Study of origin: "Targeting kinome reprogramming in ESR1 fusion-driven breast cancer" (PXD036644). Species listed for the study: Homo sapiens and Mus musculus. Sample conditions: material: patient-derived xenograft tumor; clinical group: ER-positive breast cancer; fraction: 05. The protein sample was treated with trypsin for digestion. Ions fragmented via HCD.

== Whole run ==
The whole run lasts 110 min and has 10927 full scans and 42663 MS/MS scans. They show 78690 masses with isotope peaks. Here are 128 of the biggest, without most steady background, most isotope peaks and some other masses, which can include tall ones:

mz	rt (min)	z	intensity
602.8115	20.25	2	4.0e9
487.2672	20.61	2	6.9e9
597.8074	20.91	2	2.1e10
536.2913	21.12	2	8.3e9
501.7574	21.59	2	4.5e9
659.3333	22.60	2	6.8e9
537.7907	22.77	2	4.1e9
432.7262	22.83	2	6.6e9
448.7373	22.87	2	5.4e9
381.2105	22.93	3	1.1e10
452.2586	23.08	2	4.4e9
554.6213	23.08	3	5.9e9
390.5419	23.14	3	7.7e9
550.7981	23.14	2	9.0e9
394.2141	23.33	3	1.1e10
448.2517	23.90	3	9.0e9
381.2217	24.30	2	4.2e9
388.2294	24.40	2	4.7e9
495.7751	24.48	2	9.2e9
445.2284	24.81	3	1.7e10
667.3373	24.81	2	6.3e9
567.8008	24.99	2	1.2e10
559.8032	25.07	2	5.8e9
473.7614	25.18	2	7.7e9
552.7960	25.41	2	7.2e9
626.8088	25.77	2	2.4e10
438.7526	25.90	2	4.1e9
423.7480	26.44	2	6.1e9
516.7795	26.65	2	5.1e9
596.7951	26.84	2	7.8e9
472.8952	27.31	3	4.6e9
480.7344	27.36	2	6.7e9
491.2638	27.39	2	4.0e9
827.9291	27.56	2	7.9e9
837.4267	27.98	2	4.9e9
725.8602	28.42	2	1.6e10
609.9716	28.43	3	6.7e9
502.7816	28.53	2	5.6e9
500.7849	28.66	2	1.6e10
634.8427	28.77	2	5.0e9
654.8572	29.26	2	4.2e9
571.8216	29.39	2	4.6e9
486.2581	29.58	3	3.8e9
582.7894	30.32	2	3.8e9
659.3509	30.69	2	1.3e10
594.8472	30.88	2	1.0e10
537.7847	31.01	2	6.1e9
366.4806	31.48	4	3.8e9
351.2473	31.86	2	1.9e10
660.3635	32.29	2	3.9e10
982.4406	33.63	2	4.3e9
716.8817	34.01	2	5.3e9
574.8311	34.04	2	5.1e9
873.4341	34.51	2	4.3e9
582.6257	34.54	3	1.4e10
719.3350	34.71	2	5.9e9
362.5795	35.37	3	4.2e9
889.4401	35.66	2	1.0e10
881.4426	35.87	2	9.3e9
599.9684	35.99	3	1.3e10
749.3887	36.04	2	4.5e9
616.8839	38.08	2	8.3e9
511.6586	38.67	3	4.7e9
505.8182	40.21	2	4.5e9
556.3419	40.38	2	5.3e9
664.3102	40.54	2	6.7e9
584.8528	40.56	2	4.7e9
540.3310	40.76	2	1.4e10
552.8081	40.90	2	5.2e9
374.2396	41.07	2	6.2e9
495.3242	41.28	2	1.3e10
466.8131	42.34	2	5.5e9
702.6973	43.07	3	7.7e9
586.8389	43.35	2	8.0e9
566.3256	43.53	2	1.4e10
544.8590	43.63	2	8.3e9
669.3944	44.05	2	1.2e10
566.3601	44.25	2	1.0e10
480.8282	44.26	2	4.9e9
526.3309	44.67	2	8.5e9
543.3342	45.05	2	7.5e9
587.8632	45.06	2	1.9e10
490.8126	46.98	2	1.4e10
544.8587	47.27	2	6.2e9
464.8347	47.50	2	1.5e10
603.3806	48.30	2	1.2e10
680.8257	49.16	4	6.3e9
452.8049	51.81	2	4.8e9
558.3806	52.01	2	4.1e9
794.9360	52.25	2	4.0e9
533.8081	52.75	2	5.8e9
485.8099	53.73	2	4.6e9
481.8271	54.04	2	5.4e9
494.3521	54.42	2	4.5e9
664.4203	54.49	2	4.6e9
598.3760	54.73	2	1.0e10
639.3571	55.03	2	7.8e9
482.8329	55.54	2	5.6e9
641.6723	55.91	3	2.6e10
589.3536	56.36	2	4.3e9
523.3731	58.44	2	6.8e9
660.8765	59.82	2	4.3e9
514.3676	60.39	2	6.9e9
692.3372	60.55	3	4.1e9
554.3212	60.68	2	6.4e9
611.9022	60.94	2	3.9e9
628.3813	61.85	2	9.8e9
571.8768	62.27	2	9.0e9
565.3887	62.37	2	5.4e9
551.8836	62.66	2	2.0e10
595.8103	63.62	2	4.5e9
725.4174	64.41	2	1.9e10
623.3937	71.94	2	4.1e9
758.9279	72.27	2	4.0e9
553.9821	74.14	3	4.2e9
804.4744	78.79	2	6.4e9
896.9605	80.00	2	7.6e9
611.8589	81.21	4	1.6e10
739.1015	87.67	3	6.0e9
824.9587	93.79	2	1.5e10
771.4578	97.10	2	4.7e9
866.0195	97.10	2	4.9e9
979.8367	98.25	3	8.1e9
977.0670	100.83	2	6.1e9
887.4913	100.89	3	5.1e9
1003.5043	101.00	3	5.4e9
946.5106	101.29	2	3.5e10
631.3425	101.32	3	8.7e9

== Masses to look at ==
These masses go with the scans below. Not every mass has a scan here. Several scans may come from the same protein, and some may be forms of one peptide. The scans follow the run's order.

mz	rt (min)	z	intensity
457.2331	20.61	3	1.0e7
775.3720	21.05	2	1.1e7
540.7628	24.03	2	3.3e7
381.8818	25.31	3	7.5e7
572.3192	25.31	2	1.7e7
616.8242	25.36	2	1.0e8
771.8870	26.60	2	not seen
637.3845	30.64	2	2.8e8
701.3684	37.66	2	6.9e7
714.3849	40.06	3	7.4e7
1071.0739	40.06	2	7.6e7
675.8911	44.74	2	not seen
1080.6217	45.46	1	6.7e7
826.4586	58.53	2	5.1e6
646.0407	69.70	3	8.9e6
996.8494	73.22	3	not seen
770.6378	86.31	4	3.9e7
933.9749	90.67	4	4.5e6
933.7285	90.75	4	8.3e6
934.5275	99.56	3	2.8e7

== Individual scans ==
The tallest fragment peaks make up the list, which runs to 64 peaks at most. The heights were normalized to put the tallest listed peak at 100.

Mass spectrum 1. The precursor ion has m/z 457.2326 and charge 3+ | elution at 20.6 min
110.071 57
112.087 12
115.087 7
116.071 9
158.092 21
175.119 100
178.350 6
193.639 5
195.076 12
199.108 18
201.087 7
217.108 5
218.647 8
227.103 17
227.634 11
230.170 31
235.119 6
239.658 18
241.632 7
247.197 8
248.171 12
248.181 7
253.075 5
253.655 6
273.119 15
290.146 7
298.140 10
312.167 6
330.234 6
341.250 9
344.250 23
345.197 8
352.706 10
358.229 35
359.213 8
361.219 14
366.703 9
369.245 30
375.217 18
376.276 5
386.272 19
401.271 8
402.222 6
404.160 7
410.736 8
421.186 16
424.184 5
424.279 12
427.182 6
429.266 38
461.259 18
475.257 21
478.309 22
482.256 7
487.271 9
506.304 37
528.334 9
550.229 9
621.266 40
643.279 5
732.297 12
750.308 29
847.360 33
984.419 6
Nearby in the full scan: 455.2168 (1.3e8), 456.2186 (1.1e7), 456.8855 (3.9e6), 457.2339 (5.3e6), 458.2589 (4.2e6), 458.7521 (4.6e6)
Ion assignments: 175.119 -> y1 | 290.146 -> y2 | 421.186 -> y3 | 550.229 -> y4 | 621.266 -> y5 | 750.308 -> y6 | 847.360 -> y7 | 424.184 -> y7(2+) | 984.419 -> y8 | 386.272 -> b1 | 193.639 -> b1(2+) | 375.217 -> b4(2+) | 410.736 -> b5(2+) | 475.257 -> b6(2+) | 158.092 -> y1-NH3 | 273.119 -> y2-NH3 | 404.160 -> y3-NH3 | 732.297 -> y6-H2O | 506.304 -> b2-NH3 | 253.655 -> b2-NH3(2+) | 366.703 -> b4-NH3(2+) | 402.222 -> b5-NH3(2+) | 199.108 -> int. PE-CO | 201.087 -> int. EA | 227.103 -> int. PE | 235.119 -> int. HP | 298.140 -> int. PEA | 427.182 -> int. PEAE | 110.071 -> H immonium | 112.087 -> R-NH3 immonium | 230.170 -> cleaved tag
Peptide: (tmt)-RHPEAEMDR, probability 99%
Protein: Rho GTPase-activating protein 32 (ARHGAP32, A7KAX9)

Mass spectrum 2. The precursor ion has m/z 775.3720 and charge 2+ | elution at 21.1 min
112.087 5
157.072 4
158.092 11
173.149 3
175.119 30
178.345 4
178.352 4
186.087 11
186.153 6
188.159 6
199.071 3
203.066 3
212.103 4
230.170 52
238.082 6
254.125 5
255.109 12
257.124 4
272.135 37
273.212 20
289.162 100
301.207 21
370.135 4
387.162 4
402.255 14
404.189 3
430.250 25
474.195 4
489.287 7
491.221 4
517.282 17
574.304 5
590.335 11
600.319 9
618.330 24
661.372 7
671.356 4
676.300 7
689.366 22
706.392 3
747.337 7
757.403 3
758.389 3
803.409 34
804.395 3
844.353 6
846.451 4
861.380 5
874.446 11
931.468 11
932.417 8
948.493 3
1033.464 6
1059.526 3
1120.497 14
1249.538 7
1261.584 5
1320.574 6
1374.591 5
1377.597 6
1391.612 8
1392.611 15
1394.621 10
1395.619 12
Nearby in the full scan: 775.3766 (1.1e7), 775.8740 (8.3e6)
Ion assignments: 175.119 -> y1 | 289.162 -> y2 | 404.189 -> y3 | 491.221 -> y4 | 676.300 -> y6 | 747.337 -> y7 | 861.380 -> y8 | 932.417 -> y9 | 1033.464 -> y10 | 1120.497 -> y11 | 1249.538 -> y12 | 301.207 -> b1 | 430.250 -> b2 | 517.282 -> b3 | 618.330 -> b4 | 689.366 -> b5 | 803.409 -> b6 | 874.446 -> b7 | 931.468 -> b8 | 1059.526 -> b9 | 1261.584 -> b11 | 158.092 -> y1-NH3 | 272.135 -> y2-NH3 | 387.162 -> y3-NH3 | 474.195 -> y4-NH3 | 844.353 -> y8-NH3 | 600.319 -> b4-H2O | 671.356 -> b5-H2O | 273.212 -> a1 | 402.255 -> a2 | 489.287 -> a3 | 590.335 -> a4 | 661.372 -> a5 | 846.451 -> a7 | 186.087 -> int. AN | 203.066 -> int. SD | 257.124 -> int. ANA | 112.087 -> R-NH3 immonium | 230.170 -> cleaved tag
Peptide: (tmt)-AESTANAGQSDNR, probability 99%
Protein: Ankyrin repeat domain-containing protein 17 (ANKRD17, O75179)

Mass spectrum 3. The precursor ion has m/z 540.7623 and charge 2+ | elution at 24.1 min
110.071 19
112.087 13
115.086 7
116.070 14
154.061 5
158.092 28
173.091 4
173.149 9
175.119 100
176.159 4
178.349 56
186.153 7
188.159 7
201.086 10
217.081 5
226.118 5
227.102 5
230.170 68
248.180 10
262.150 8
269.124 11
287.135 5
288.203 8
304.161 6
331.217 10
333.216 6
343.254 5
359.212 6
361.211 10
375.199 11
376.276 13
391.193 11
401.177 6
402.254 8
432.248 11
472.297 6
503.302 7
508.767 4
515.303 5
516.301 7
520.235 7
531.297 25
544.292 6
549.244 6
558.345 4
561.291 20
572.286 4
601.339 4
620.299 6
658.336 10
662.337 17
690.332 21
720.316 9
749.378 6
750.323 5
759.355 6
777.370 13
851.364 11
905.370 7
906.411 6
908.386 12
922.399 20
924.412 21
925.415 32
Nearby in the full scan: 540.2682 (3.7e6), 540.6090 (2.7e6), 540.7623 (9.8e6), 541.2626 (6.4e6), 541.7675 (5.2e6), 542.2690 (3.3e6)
Ion assignments: 175.119 -> y1 | 304.161 -> y2 | 391.193 -> y3 | 520.235 -> y4 | 720.316 -> y6 | 361.211 -> b1 | 432.248 -> b2 | 561.291 -> b3 | 690.332 -> b4 | 777.370 -> b5 | 906.411 -> b6 | 158.092 -> y1-NH3 | 287.135 -> y2-NH3 | 759.355 -> b5-H2O | 333.216 -> a1 | 662.337 -> a4 | 112.087 -> R-NH3 immonium | 230.170 -> cleaved tag
Peptide: (tmt)-MAEESER, probability 99%
Protein: Merlin (NF2, P35240)

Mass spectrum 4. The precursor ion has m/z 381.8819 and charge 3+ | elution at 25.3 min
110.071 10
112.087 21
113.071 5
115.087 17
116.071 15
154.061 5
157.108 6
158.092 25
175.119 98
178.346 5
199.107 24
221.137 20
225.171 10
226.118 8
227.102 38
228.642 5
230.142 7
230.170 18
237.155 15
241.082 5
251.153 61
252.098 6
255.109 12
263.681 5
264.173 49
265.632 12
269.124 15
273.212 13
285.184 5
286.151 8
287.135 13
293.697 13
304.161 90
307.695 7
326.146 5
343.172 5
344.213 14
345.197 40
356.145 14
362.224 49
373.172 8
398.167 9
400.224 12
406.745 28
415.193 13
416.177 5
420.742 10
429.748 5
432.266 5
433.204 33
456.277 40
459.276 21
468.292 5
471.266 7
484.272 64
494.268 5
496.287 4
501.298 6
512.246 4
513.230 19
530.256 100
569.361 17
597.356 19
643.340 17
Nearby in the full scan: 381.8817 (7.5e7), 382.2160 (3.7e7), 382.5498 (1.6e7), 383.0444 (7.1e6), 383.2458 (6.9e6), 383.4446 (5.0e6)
Ion assignments: 175.119 -> y1 | 304.161 -> y2 | 433.204 -> y3 | 530.256 -> y4 | 265.632 -> y4(2+) | 643.340 -> y5 | 400.224 -> y6(2+) | 345.197 -> b1 | 501.298 -> b2 | 251.153 -> b2(2+) | 307.695 -> b3(2+) | 420.742 -> b5(2+) | 157.108 -> y1-H2O | 158.092 -> y1-NH3 | 286.151 -> y2-H2O | 287.135 -> y2-NH3 | 415.193 -> y3-H2O | 416.177 -> y3-NH3 | 512.246 -> y4-H2O | 513.230 -> y4-NH3 | 484.272 -> b2-NH3 | 597.356 -> b3-NH3 | 199.107 -> int. PE-CO | 227.102 -> int. PE | 356.145 -> int. PEE | 496.287 -> int. RIPE | 112.087 -> R-NH3 immonium | 230.170 -> cleaved tag
Peptide: (tmt)-DRIPEER, probability 99%
Protein: Exocyst complex component 6 (EXOC6, Q8TAG9)

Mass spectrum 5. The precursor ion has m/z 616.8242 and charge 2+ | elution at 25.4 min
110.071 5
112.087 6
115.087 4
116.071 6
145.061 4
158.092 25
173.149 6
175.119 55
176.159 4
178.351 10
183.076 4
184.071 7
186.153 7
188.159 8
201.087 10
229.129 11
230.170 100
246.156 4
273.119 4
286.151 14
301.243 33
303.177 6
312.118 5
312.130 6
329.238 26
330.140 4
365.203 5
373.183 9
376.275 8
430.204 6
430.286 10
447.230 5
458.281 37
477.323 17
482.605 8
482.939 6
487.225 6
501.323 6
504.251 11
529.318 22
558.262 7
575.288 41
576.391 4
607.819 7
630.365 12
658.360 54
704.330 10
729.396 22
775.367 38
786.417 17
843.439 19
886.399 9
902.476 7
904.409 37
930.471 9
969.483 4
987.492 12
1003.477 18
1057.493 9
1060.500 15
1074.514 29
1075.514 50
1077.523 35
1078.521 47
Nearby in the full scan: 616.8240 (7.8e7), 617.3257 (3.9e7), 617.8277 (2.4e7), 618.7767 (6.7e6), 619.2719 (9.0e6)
Ion assignments: 175.119 -> y1 | 246.156 -> y2 | 303.177 -> y3 | 447.230 -> y5 | 504.251 -> y6 | 575.288 -> y7 | 704.330 -> y8 | 775.367 -> y9 | 904.409 -> y10 | 329.238 -> b1 | 458.281 -> b2 | 529.318 -> b3 | 658.360 -> b4 | 729.396 -> b5 | 786.417 -> b6 | 843.439 -> b7 | 930.471 -> b8 | 987.492 -> b9 | 158.092 -> y1-NH3 | 229.129 -> y2-NH3 | 286.151 -> y3-NH3 | 373.183 -> y4-NH3 | 430.204 -> y5-NH3 | 487.225 -> y6-NH3 | 558.262 -> y7-NH3 | 886.399 -> y10-H2O | 969.483 -> b9-H2O | 301.243 -> a1 | 430.286 -> a2 | 501.323 -> a3 | 630.365 -> a4 | 902.476 -> a8 | 607.819 -> precursor-H2O(2+) | 145.061 -> int. GS | 183.076 -> int. EA-H2O | 201.087 -> int. EA | 273.119 -> int. AGGS | 112.087 -> R-NH3 immonium | 230.170 -> cleaved tag
Peptide: (tmt)-VEAEAGGSGAR, probability 99%
Protein: TSC22 domain family protein 4 (TSC22D4, Q9Y3Q8)

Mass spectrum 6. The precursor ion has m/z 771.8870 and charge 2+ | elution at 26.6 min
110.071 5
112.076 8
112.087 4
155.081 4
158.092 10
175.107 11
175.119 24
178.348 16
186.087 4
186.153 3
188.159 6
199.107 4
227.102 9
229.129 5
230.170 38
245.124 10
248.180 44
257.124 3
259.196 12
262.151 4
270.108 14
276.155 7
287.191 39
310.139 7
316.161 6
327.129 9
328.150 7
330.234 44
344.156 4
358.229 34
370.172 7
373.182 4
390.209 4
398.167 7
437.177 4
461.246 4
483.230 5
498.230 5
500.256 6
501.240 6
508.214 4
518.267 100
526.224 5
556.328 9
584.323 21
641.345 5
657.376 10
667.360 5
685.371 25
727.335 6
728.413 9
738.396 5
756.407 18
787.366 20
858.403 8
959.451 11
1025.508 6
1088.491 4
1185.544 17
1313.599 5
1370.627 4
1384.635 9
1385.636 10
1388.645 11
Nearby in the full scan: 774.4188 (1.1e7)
Ion assignments: 175.119 -> y1 | 262.151 -> y2 | 390.209 -> y4 | 461.246 -> y5 | 518.267 -> y6 | 787.366 -> y9 | 858.403 -> y10 | 959.451 -> y11 | 1088.491 -> y12 | 1185.544 -> y13 | 287.191 -> b1 | 358.229 -> b2 | 584.323 -> b4 | 685.371 -> b5 | 756.407 -> b6 | 1025.508 -> b9 | 158.092 -> y1-NH3 | 245.124 -> y2-NH3 | 316.161 -> y3-NH3 | 373.182 -> y4-NH3 | 500.256 -> y6-H2O | 501.240 -> y6-NH3 | 667.360 -> b5-H2O | 738.396 -> b6-H2O | 259.196 -> a1 | 330.234 -> a2 | 556.328 -> a4 | 657.376 -> a5 | 728.413 -> a6 | 155.081 -> int. PG | 186.087 -> int. GAG | 199.107 -> int. PE-CO | 227.102 -> int. PE | 257.124 -> int. GAGA | 270.108 -> int. PGD | 310.139 -> int. PET-H2O | 327.129 -> int. PGDG | 328.150 -> int. PET | 398.167 -> int. PGDGA | 112.087 -> R-NH3 immonium | 230.170 -> cleaved tag
Peptide: (tmt)-GAPETAPGDGAGASR, probability 99%
Protein: Rho-associated protein kinase 2 (ROCK2, O75116)

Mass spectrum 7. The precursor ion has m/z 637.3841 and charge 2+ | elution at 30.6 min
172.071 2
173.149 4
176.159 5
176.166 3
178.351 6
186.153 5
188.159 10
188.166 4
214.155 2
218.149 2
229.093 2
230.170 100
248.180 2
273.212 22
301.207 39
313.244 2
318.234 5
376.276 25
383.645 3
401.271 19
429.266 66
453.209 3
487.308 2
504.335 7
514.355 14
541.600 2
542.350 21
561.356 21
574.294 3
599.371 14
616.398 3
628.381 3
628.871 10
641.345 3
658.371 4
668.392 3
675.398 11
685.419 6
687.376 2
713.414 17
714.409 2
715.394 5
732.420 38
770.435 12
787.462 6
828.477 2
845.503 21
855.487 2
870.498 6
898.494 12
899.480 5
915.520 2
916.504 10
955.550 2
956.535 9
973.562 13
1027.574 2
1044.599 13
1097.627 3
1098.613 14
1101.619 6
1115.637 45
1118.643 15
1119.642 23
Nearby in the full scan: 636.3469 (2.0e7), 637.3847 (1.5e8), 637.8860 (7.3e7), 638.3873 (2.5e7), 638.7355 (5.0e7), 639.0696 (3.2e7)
Ion assignments: 376.276 -> y1 | 504.335 -> y2 | 561.356 -> y3 | 675.398 -> y4 | 732.420 -> y5 | 845.503 -> y6 | 973.562 -> y7 | 301.207 -> b1 | 429.266 -> b2 | 542.350 -> b3 | 599.371 -> b4 | 713.414 -> b5 | 770.435 -> b6 | 898.494 -> b7 | 487.308 -> y2-NH3 | 658.371 -> y4-NH3 | 715.394 -> y5-NH3 | 828.477 -> y6-NH3 | 956.535 -> y7-NH3 | 273.212 -> a1 | 401.271 -> a2 | 514.355 -> a3 | 685.419 -> a5 | 870.498 -> a7 | 628.381 -> precursor-H2O(2+) | 628.871 -> precursor-NH3(2+) | 172.071 -> int. GN | 229.093 -> int. GNG | 230.170 -> cleaved tag
Peptide: (tmt)-AQLGNGQK(tmt), probability 99%
Protein: Glucose-6-phosphatase 3 (G6PC3, Q9BUM1)

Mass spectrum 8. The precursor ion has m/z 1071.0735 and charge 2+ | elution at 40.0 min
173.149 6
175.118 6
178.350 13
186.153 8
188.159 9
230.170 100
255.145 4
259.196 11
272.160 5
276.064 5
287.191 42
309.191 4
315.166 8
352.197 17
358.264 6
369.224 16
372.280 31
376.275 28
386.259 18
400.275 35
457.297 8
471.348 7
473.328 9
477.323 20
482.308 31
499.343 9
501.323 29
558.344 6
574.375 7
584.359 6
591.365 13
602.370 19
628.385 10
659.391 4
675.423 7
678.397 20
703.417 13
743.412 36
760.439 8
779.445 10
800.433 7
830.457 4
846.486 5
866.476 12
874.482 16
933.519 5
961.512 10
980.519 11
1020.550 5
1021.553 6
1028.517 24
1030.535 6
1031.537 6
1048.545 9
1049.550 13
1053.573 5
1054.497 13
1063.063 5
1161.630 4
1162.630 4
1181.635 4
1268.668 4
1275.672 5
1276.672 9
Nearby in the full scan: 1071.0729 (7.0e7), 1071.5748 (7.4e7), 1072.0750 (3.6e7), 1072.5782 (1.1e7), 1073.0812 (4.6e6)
Ion assignments: 376.275 -> y1 | 477.323 -> y2 | 591.365 -> y3 | 678.397 -> y4 | 779.445 -> y5 | 866.476 -> y6 | 980.519 -> y7 | 287.191 -> b1 | 400.275 -> b2 | 501.323 -> b3 | 602.370 -> b4 | 703.417 -> b5 | 760.439 -> b6 | 874.482 -> b7 | 961.512 -> b8 | 1048.545 -> b9 | 1161.630 -> b10 | 1275.672 -> b11 | 358.264 -> y1-H2O | 1162.630 -> y9-H2O | 584.359 -> b4-H2O | 1030.535 -> b9-H2O | 259.196 -> a1 | 372.280 -> a2 | 473.328 -> a3 | 574.375 -> a4 | 675.423 -> a5 | 846.486 -> a7 | 933.519 -> a8 | 1020.550 -> a9 | 315.166 -> int. SLN | 230.170 -> cleaved tag | 1021.553 -> a9 iso1 | 1031.537 -> b9-H2O iso1
Peptide: (tmt)-GLTTTGNSSLNSTSNTK(tmt), probability 99%
Protein: Zinc finger RNA-binding protein (ZFR, Q96KR1)

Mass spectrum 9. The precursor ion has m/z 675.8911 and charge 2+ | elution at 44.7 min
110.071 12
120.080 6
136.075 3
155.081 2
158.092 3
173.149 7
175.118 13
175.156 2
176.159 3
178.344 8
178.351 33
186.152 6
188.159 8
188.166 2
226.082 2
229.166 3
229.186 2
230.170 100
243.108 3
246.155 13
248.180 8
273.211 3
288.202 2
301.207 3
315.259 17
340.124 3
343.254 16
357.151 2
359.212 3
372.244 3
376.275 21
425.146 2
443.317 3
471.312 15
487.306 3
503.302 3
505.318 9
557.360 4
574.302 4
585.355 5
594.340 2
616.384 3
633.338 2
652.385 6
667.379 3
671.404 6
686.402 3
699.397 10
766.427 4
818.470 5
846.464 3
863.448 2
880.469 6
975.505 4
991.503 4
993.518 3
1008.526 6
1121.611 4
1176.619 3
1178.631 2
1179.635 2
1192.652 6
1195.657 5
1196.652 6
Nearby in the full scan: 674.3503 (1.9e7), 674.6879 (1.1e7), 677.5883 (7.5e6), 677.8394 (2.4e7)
Ion assignments: 376.275 -> y1 | 505.318 -> y2 | 652.385 -> y3 | 766.427 -> y4 | 880.469 -> y5 | 1008.526 -> y6 | 343.254 -> b1 | 471.312 -> b2 | 585.355 -> b3 | 699.397 -> b4 | 846.464 -> b5 | 975.505 -> b6 | 487.306 -> y2-H2O | 863.448 -> y5-NH3 | 991.503 -> y6-NH3 | 315.259 -> a1 | 443.317 -> a2 | 557.360 -> a3 | 671.404 -> a4 | 818.470 -> a5 | 667.379 -> precursor-NH3(2+) | 357.151 -> int. QNN | 120.080 -> F immonium | 230.170 -> cleaved tag
Peptide: (tmt)-IQNNFEK(tmt), probability 99%
Protein: Glycogen debranching enzyme (Agl, F8VPN4, Mus musculus)

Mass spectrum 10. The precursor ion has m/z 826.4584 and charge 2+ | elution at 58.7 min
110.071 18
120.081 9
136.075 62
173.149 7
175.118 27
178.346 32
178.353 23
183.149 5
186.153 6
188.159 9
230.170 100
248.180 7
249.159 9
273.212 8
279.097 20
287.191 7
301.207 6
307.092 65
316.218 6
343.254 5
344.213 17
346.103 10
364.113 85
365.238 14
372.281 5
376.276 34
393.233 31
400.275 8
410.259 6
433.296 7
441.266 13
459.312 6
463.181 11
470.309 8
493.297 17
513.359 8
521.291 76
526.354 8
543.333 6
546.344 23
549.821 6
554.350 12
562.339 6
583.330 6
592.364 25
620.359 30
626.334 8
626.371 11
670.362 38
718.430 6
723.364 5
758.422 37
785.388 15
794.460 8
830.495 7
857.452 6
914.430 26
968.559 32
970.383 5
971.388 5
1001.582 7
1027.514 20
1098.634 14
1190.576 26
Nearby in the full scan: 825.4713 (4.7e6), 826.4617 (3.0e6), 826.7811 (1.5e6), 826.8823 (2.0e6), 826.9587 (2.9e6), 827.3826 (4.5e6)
Ion assignments: 376.276 -> y1 | 393.233 -> b1 | 521.291 -> b2 | 620.359 -> b3 | 830.495 -> b5 | 459.312 -> y2-CH4SO | 546.344 -> y3-CH4SO | 758.422 -> y5-CH4SO | 968.559 -> y7-CH4SO | 365.238 -> a1 | 493.297 -> a2 | 592.364 -> a3 | 794.460 -> precursor-CH4SO(2+) | 136.075 -> Y immonium | 230.170 -> cleaved tag
Peptide: (tmt)-YQVPLPDSM(ox)K(tmt), probability 98%
Protein: Trans-acting T-cell-specific transcription factor GATA-3 (GATA3, P23771)

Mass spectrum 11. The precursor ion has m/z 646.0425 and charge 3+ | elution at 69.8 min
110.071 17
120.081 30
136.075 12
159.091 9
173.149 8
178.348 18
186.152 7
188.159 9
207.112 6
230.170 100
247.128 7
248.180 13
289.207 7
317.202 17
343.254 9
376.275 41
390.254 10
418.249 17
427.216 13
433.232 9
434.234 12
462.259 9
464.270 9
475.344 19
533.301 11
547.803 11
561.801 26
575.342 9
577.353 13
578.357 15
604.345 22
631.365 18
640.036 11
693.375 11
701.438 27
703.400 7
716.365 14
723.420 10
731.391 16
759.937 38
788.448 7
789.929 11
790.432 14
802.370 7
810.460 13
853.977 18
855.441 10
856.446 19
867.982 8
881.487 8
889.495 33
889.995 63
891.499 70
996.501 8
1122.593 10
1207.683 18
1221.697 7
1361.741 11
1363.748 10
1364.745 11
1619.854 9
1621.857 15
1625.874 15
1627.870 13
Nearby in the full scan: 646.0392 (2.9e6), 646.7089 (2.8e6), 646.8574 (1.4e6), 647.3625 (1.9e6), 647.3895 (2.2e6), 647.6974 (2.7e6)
Ion assignments: 376.275 -> y1 | 475.344 -> y2 | 723.420 -> y4 | 1221.697 -> y9 | 759.937 -> y12(2+) | 810.460 -> y13(2+) | 317.202 -> b1 | 418.249 -> b2 | 289.207 -> a1 | 390.254 -> a2 | 640.036 -> precursor-H2O(3+) | 230.170 -> cleaved tag
Peptide: (tmt)-STPVTSAVQIPEVK(tmt) plus a sodium ion in place of a proton (+21.982 Da), site not determined, probability 40%; alternatively something else, probability 60%
Protein: Zinc finger RNA-binding protein (ZFR, Q96KR1), if the peptide is right

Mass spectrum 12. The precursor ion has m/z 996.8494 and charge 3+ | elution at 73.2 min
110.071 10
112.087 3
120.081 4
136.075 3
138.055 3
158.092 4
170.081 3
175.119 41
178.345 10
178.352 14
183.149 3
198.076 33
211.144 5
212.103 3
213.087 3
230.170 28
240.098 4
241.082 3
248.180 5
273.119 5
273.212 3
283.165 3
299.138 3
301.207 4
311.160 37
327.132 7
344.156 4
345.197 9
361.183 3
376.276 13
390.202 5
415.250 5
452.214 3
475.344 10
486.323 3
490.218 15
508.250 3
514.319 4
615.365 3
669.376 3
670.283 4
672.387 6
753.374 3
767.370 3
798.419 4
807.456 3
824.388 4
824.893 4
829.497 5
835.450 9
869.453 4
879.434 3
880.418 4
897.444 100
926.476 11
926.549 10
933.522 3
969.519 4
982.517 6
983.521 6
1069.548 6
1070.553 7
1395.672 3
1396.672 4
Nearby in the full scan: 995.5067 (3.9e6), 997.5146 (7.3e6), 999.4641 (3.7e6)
Ion assignments: 376.276 -> y1 | 475.344 -> y2 | 829.497 -> y6 | 926.549 -> y7 | 301.207 -> b1 | 415.250 -> b2 | 514.319 -> b3 | 615.365 -> b4 | 672.387 -> b5 | 835.450 -> b6 | 982.517 -> b7 | 1069.548 -> b8 | 1395.672 -> b11 | 273.212 -> a1 | 486.323 -> a3 | 807.456 -> a6 | 110.071 -> H immonium | 120.081 -> F immonium | 136.075 -> Y immonium | 230.170 -> cleaved tag | 983.521 -> b7 iso1 | 1070.553 -> b8 iso1 | 1396.672 -> b11 iso1
Peptide: (tmt)-ANVTGYFSPNDHNVVSMPPAADVK(tmt), probability 99%
Protein: Rho GTPase-activating protein 32 (ARHGAP32, A7KAX9)

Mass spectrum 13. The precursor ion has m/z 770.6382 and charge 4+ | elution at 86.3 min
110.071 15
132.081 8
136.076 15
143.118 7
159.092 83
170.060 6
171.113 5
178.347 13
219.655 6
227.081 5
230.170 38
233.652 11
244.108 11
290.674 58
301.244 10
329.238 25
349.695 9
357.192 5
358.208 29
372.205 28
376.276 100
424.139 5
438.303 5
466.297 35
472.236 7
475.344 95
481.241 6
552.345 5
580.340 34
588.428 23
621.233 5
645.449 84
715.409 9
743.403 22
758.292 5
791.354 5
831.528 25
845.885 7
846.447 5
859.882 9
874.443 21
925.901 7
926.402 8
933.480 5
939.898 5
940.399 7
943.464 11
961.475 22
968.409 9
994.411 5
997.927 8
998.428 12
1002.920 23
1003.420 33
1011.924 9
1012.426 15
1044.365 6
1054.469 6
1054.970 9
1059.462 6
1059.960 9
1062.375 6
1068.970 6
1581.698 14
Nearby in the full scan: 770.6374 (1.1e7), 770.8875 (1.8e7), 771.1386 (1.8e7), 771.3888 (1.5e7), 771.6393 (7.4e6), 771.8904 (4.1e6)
Ion assignments: 376.276 -> y1 | 475.344 -> y2 | 588.428 -> y3 | 645.449 -> y4 | 831.528 -> y5 | 329.238 -> b1 | 466.297 -> b2 | 233.652 -> b2(2+) | 580.340 -> b3 | 290.674 -> b3(2+) | 743.403 -> b4 | 372.205 -> b4(2+) | 874.443 -> b5 | 961.475 -> b6 | 481.241 -> b6(2+) | 1581.698 -> b11 | 791.354 -> b11(2+) | 859.882 -> b12(2+) | 939.898 -> b13(2+) | 968.409 -> b14(2+) | 1011.924 -> b15(2+) | 943.464 -> b6-H2O | 472.236 -> b6-H2O(2+) | 1002.920 -> b15-H2O(2+) | 1003.420 -> b15-NH3(2+) | 1059.462 -> b16-H2O(2+) | 1059.960 -> b16-NH3(2+) | 301.244 -> a1 | 438.303 -> a2 | 552.345 -> a3 | 715.409 -> a4 | 846.447 -> a5 | 933.480 -> a6 | 143.118 -> int. GL-CO | 171.113 -> int. GL | 244.108 -> int. WG | 357.192 -> int. LWG | 621.233 -> int. PTFC(cam)D | 758.292 -> int. PTFC(cam)DH | 110.071 -> H immonium | 136.076 -> Y immonium | 159.092 -> W immonium | 230.170 -> cleaved tag | 940.399 -> b13(2+) iso1 | 1012.426 -> b15(2+) iso1
Peptide: (tmt)-VHNYMSPTFC(cam)DHC(cam)GSLLWGLVK(tmt), probability 99%
Protein: Protein kinase C delta type (PRKCD, Q05655)

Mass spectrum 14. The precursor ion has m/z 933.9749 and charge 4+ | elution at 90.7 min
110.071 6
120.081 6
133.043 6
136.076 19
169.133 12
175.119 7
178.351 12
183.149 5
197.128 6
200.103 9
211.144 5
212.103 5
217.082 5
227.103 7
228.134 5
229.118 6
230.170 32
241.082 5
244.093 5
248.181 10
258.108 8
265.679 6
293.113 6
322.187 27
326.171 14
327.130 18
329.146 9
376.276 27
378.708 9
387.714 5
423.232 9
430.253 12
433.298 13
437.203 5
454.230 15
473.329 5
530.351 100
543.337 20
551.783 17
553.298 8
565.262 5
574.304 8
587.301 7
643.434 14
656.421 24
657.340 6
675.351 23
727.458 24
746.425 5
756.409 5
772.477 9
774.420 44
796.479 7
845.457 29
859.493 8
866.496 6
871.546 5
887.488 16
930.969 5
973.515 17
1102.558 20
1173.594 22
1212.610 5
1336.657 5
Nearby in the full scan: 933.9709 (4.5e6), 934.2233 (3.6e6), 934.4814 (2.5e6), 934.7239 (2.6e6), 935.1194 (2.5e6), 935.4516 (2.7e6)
Ion assignments: 376.276 -> y1 | 433.298 -> y2 | 530.351 -> y3 | 265.679 -> y3(2+) | 643.434 -> y4 | 772.477 -> y5 | 871.546 -> y6 | 574.304 -> b3 | 675.351 -> b4 | 774.420 -> b5 | 845.457 -> b6 | 973.515 -> b7 | 1102.558 -> b8 | 1173.594 -> b9 | 1336.657 -> b10 | 657.340 -> b4-H2O | 756.409 -> b5-H2O | 746.425 -> a5 | 183.149 -> int. PL-CO | 200.103 -> int. AQ | 211.144 -> int. PL | 217.082 -> int. ES | 228.134 -> int. VQ | 229.118 -> int. EV | 244.093 -> int. NE | 258.108 -> int. QE | 293.113 -> int. YE | 326.171 -> int. PLD | 329.146 -> int. AQE | 454.230 -> int. EVQP | 553.298 -> int. PLDQV | 136.076 -> Y immonium | 230.170 -> cleaved tag
Peptide: (tmt)-TNETVAQEAYESEVQPLDQVAAEEVELPGK(tmt) at M+1, probability 80%; alternatively (tmt)-TNETVAQEAYESEVQ(deam)PLDQVAAEEVELPGK(tmt), probability 5%; alternatively (tmt)-TNETVAQEAYESEVQPLDQ(deam)VAAEEVELPGK(tmt), probability 5%
Protein: Rho GTPase-activating protein 32 (ARHGAP32, A7KAX9)

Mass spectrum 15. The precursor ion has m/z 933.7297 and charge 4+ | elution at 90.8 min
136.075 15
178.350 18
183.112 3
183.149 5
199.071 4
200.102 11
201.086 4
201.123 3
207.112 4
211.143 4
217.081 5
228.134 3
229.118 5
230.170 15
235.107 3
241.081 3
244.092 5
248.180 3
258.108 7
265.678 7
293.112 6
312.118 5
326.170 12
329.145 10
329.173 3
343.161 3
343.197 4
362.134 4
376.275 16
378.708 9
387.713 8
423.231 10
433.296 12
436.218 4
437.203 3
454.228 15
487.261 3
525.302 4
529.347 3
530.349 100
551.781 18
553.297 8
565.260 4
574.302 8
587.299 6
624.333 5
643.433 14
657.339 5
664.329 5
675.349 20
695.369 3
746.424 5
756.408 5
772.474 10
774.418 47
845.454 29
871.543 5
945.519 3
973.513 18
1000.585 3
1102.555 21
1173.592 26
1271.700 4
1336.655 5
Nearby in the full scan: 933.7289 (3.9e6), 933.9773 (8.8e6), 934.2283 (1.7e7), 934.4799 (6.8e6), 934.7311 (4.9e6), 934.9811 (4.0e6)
Ion assignments: 376.275 -> y1 | 433.296 -> y2 | 530.349 -> y3 | 265.678 -> y3(2+) | 643.433 -> y4 | 772.474 -> y5 | 871.543 -> y6 | 1000.585 -> y7 | 1271.700 -> y10 | 574.302 -> b3 | 675.349 -> b4 | 774.418 -> b5 | 845.454 -> b6 | 973.513 -> b7 | 1102.555 -> b8 | 1173.592 -> b9 | 1336.655 -> b10 | 657.339 -> b4-H2O | 756.408 -> b5-H2O | 746.424 -> a5 | 945.519 -> a7 | 183.112 -> int. TV-H2O | 183.149 -> int. PL-CO | 199.071 -> int. ES-H2O | 200.102 -> int. AQ | 201.086 -> int. EA | 201.123 -> int. TV | 207.112 -> int. AY-CO | 211.143 -> int. PL | 217.081 -> int. ES | 228.134 -> int. VQ | 229.118 -> int. EV | 235.107 -> int. AY | 244.092 -> int. NE | 258.108 -> int. QE | 293.112 -> int. YE | 326.170 -> int. PLD | 329.145 -> int. AQE | 343.161 -> int. DQV | 454.228 -> int. EVQP | 553.297 -> int. PLDQV | 624.333 -> int. PLDQVA | 136.075 -> Y immonium | 230.170 -> cleaved tag
Peptide: (tmt)-TNETVAQEAYESEVQPLDQVAAEEVELPGK(tmt), probability 99%
Protein: Rho GTPase-activating protein 32 (ARHGAP32, A7KAX9)

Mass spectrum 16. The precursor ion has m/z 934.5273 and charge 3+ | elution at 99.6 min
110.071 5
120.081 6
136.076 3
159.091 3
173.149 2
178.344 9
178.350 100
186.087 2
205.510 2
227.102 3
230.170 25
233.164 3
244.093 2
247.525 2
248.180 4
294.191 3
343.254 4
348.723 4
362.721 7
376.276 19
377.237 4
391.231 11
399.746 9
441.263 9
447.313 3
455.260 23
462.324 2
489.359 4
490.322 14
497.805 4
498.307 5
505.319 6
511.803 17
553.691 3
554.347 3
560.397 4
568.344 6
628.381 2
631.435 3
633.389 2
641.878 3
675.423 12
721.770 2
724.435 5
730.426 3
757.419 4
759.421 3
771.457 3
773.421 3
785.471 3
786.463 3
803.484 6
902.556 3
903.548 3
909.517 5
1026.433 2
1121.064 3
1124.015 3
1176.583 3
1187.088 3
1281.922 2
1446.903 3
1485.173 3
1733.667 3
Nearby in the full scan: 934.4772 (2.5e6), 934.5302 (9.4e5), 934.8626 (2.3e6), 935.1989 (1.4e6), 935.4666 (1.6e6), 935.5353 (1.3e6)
Ion assignments: 376.276 -> y1 | 505.319 -> y2 | 675.423 -> y4 | 803.484 -> y5 | 902.556 -> y6 | 377.237 -> b1 | 490.322 -> b2 | 724.435 -> b4 | 362.721 -> b4(2+) | 391.231 -> b5(2+) | 909.517 -> b6 | 455.260 -> b6(2+) | 511.803 -> b7(2+) | 568.344 -> b8(2+) | 641.878 -> b9(2+) | 785.471 -> y5-H2O | 786.463 -> y5-NH3 | 462.324 -> a2 | 110.071 -> H immonium | 120.081 -> F immonium | 230.170 -> cleaved tag
Peptide: (tmt)-FLPHGQLLFLNDQFVQGLEK(tmt), probability 99%
Protein: AP-5 complex subunit sigma-1 (AP5S1, Q9NUS5)

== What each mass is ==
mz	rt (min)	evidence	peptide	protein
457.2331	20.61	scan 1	(tmt)-RHPEAEMDR	ARHGAP32
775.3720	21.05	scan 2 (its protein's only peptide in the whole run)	(tmt)-AESTANAGQSDNR	ANKRD17 (rests on one peptide)
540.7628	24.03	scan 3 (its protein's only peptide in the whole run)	(tmt)-MAEESER	NF2 (rests on one peptide)
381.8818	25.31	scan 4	(tmt)-DRIPEER	EXOC6
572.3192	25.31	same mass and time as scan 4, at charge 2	(tmt)-DRIPEER	EXOC6
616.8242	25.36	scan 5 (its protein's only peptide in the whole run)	(tmt)-VEAEAGGSGAR	TSC22D4 (rests on one peptide)
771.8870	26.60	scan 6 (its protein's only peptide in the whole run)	(tmt)-GAPETAPGDGAGASR	ROCK2 (rests on one peptide)
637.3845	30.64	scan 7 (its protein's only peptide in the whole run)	(tmt)-AQLGNGQK(tmt)	G6PC3 (rests on one peptide)
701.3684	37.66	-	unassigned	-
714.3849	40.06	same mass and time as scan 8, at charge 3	(tmt)-GLTTTGNSSLNSTSNTK(tmt)	ZFR
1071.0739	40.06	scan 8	(tmt)-GLTTTGNSSLNSTSNTK(tmt)	ZFR
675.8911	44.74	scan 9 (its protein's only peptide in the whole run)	(tmt)-IQNNFEK(tmt)	Agl (rests on one peptide)
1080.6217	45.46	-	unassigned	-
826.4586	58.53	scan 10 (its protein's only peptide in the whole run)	(tmt)-YQVPLPDSM(ox)K(tmt)	GATA3 (rests on one peptide)
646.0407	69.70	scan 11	(tmt)-STPVTSAVQIPEVK(tmt) with a sodium ion in place of a proton (+21.982 Da) (unlocalised) (only a guess)	ZFR, if the peptide is right
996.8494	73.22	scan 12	(tmt)-ANVTGYFSPNDHNVVSMPPAADVK(tmt)	ARHGAP32
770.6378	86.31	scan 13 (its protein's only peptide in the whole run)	(tmt)-VHNYMSPTFC(cam)DHC(cam)GSLLWGLVK(tmt)	PRKCD (rests on one peptide)
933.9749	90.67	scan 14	(tmt)-TNETVAQEAYESEVQPLDQVAAEEVELPGK(tmt) at M+1 (uncertain)	ARHGAP32
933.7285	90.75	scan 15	(tmt)-TNETVAQEAYESEVQPLDQVAAEEVELPGK(tmt)	ARHGAP32
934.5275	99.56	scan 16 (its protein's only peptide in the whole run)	(tmt)-FLPHGQLLFLNDQFVQGLEK(tmt)	AP5S1 (rests on one peptide)

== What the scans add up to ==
- Scans 1, 12, 14 and 15: 3 peptides of Rho GTPase-activating protein 32 (ARHGAP32, A7KAX9). These scans cover residues 961-990, 1713-1736 and 1830-1838 of its 2087 residues.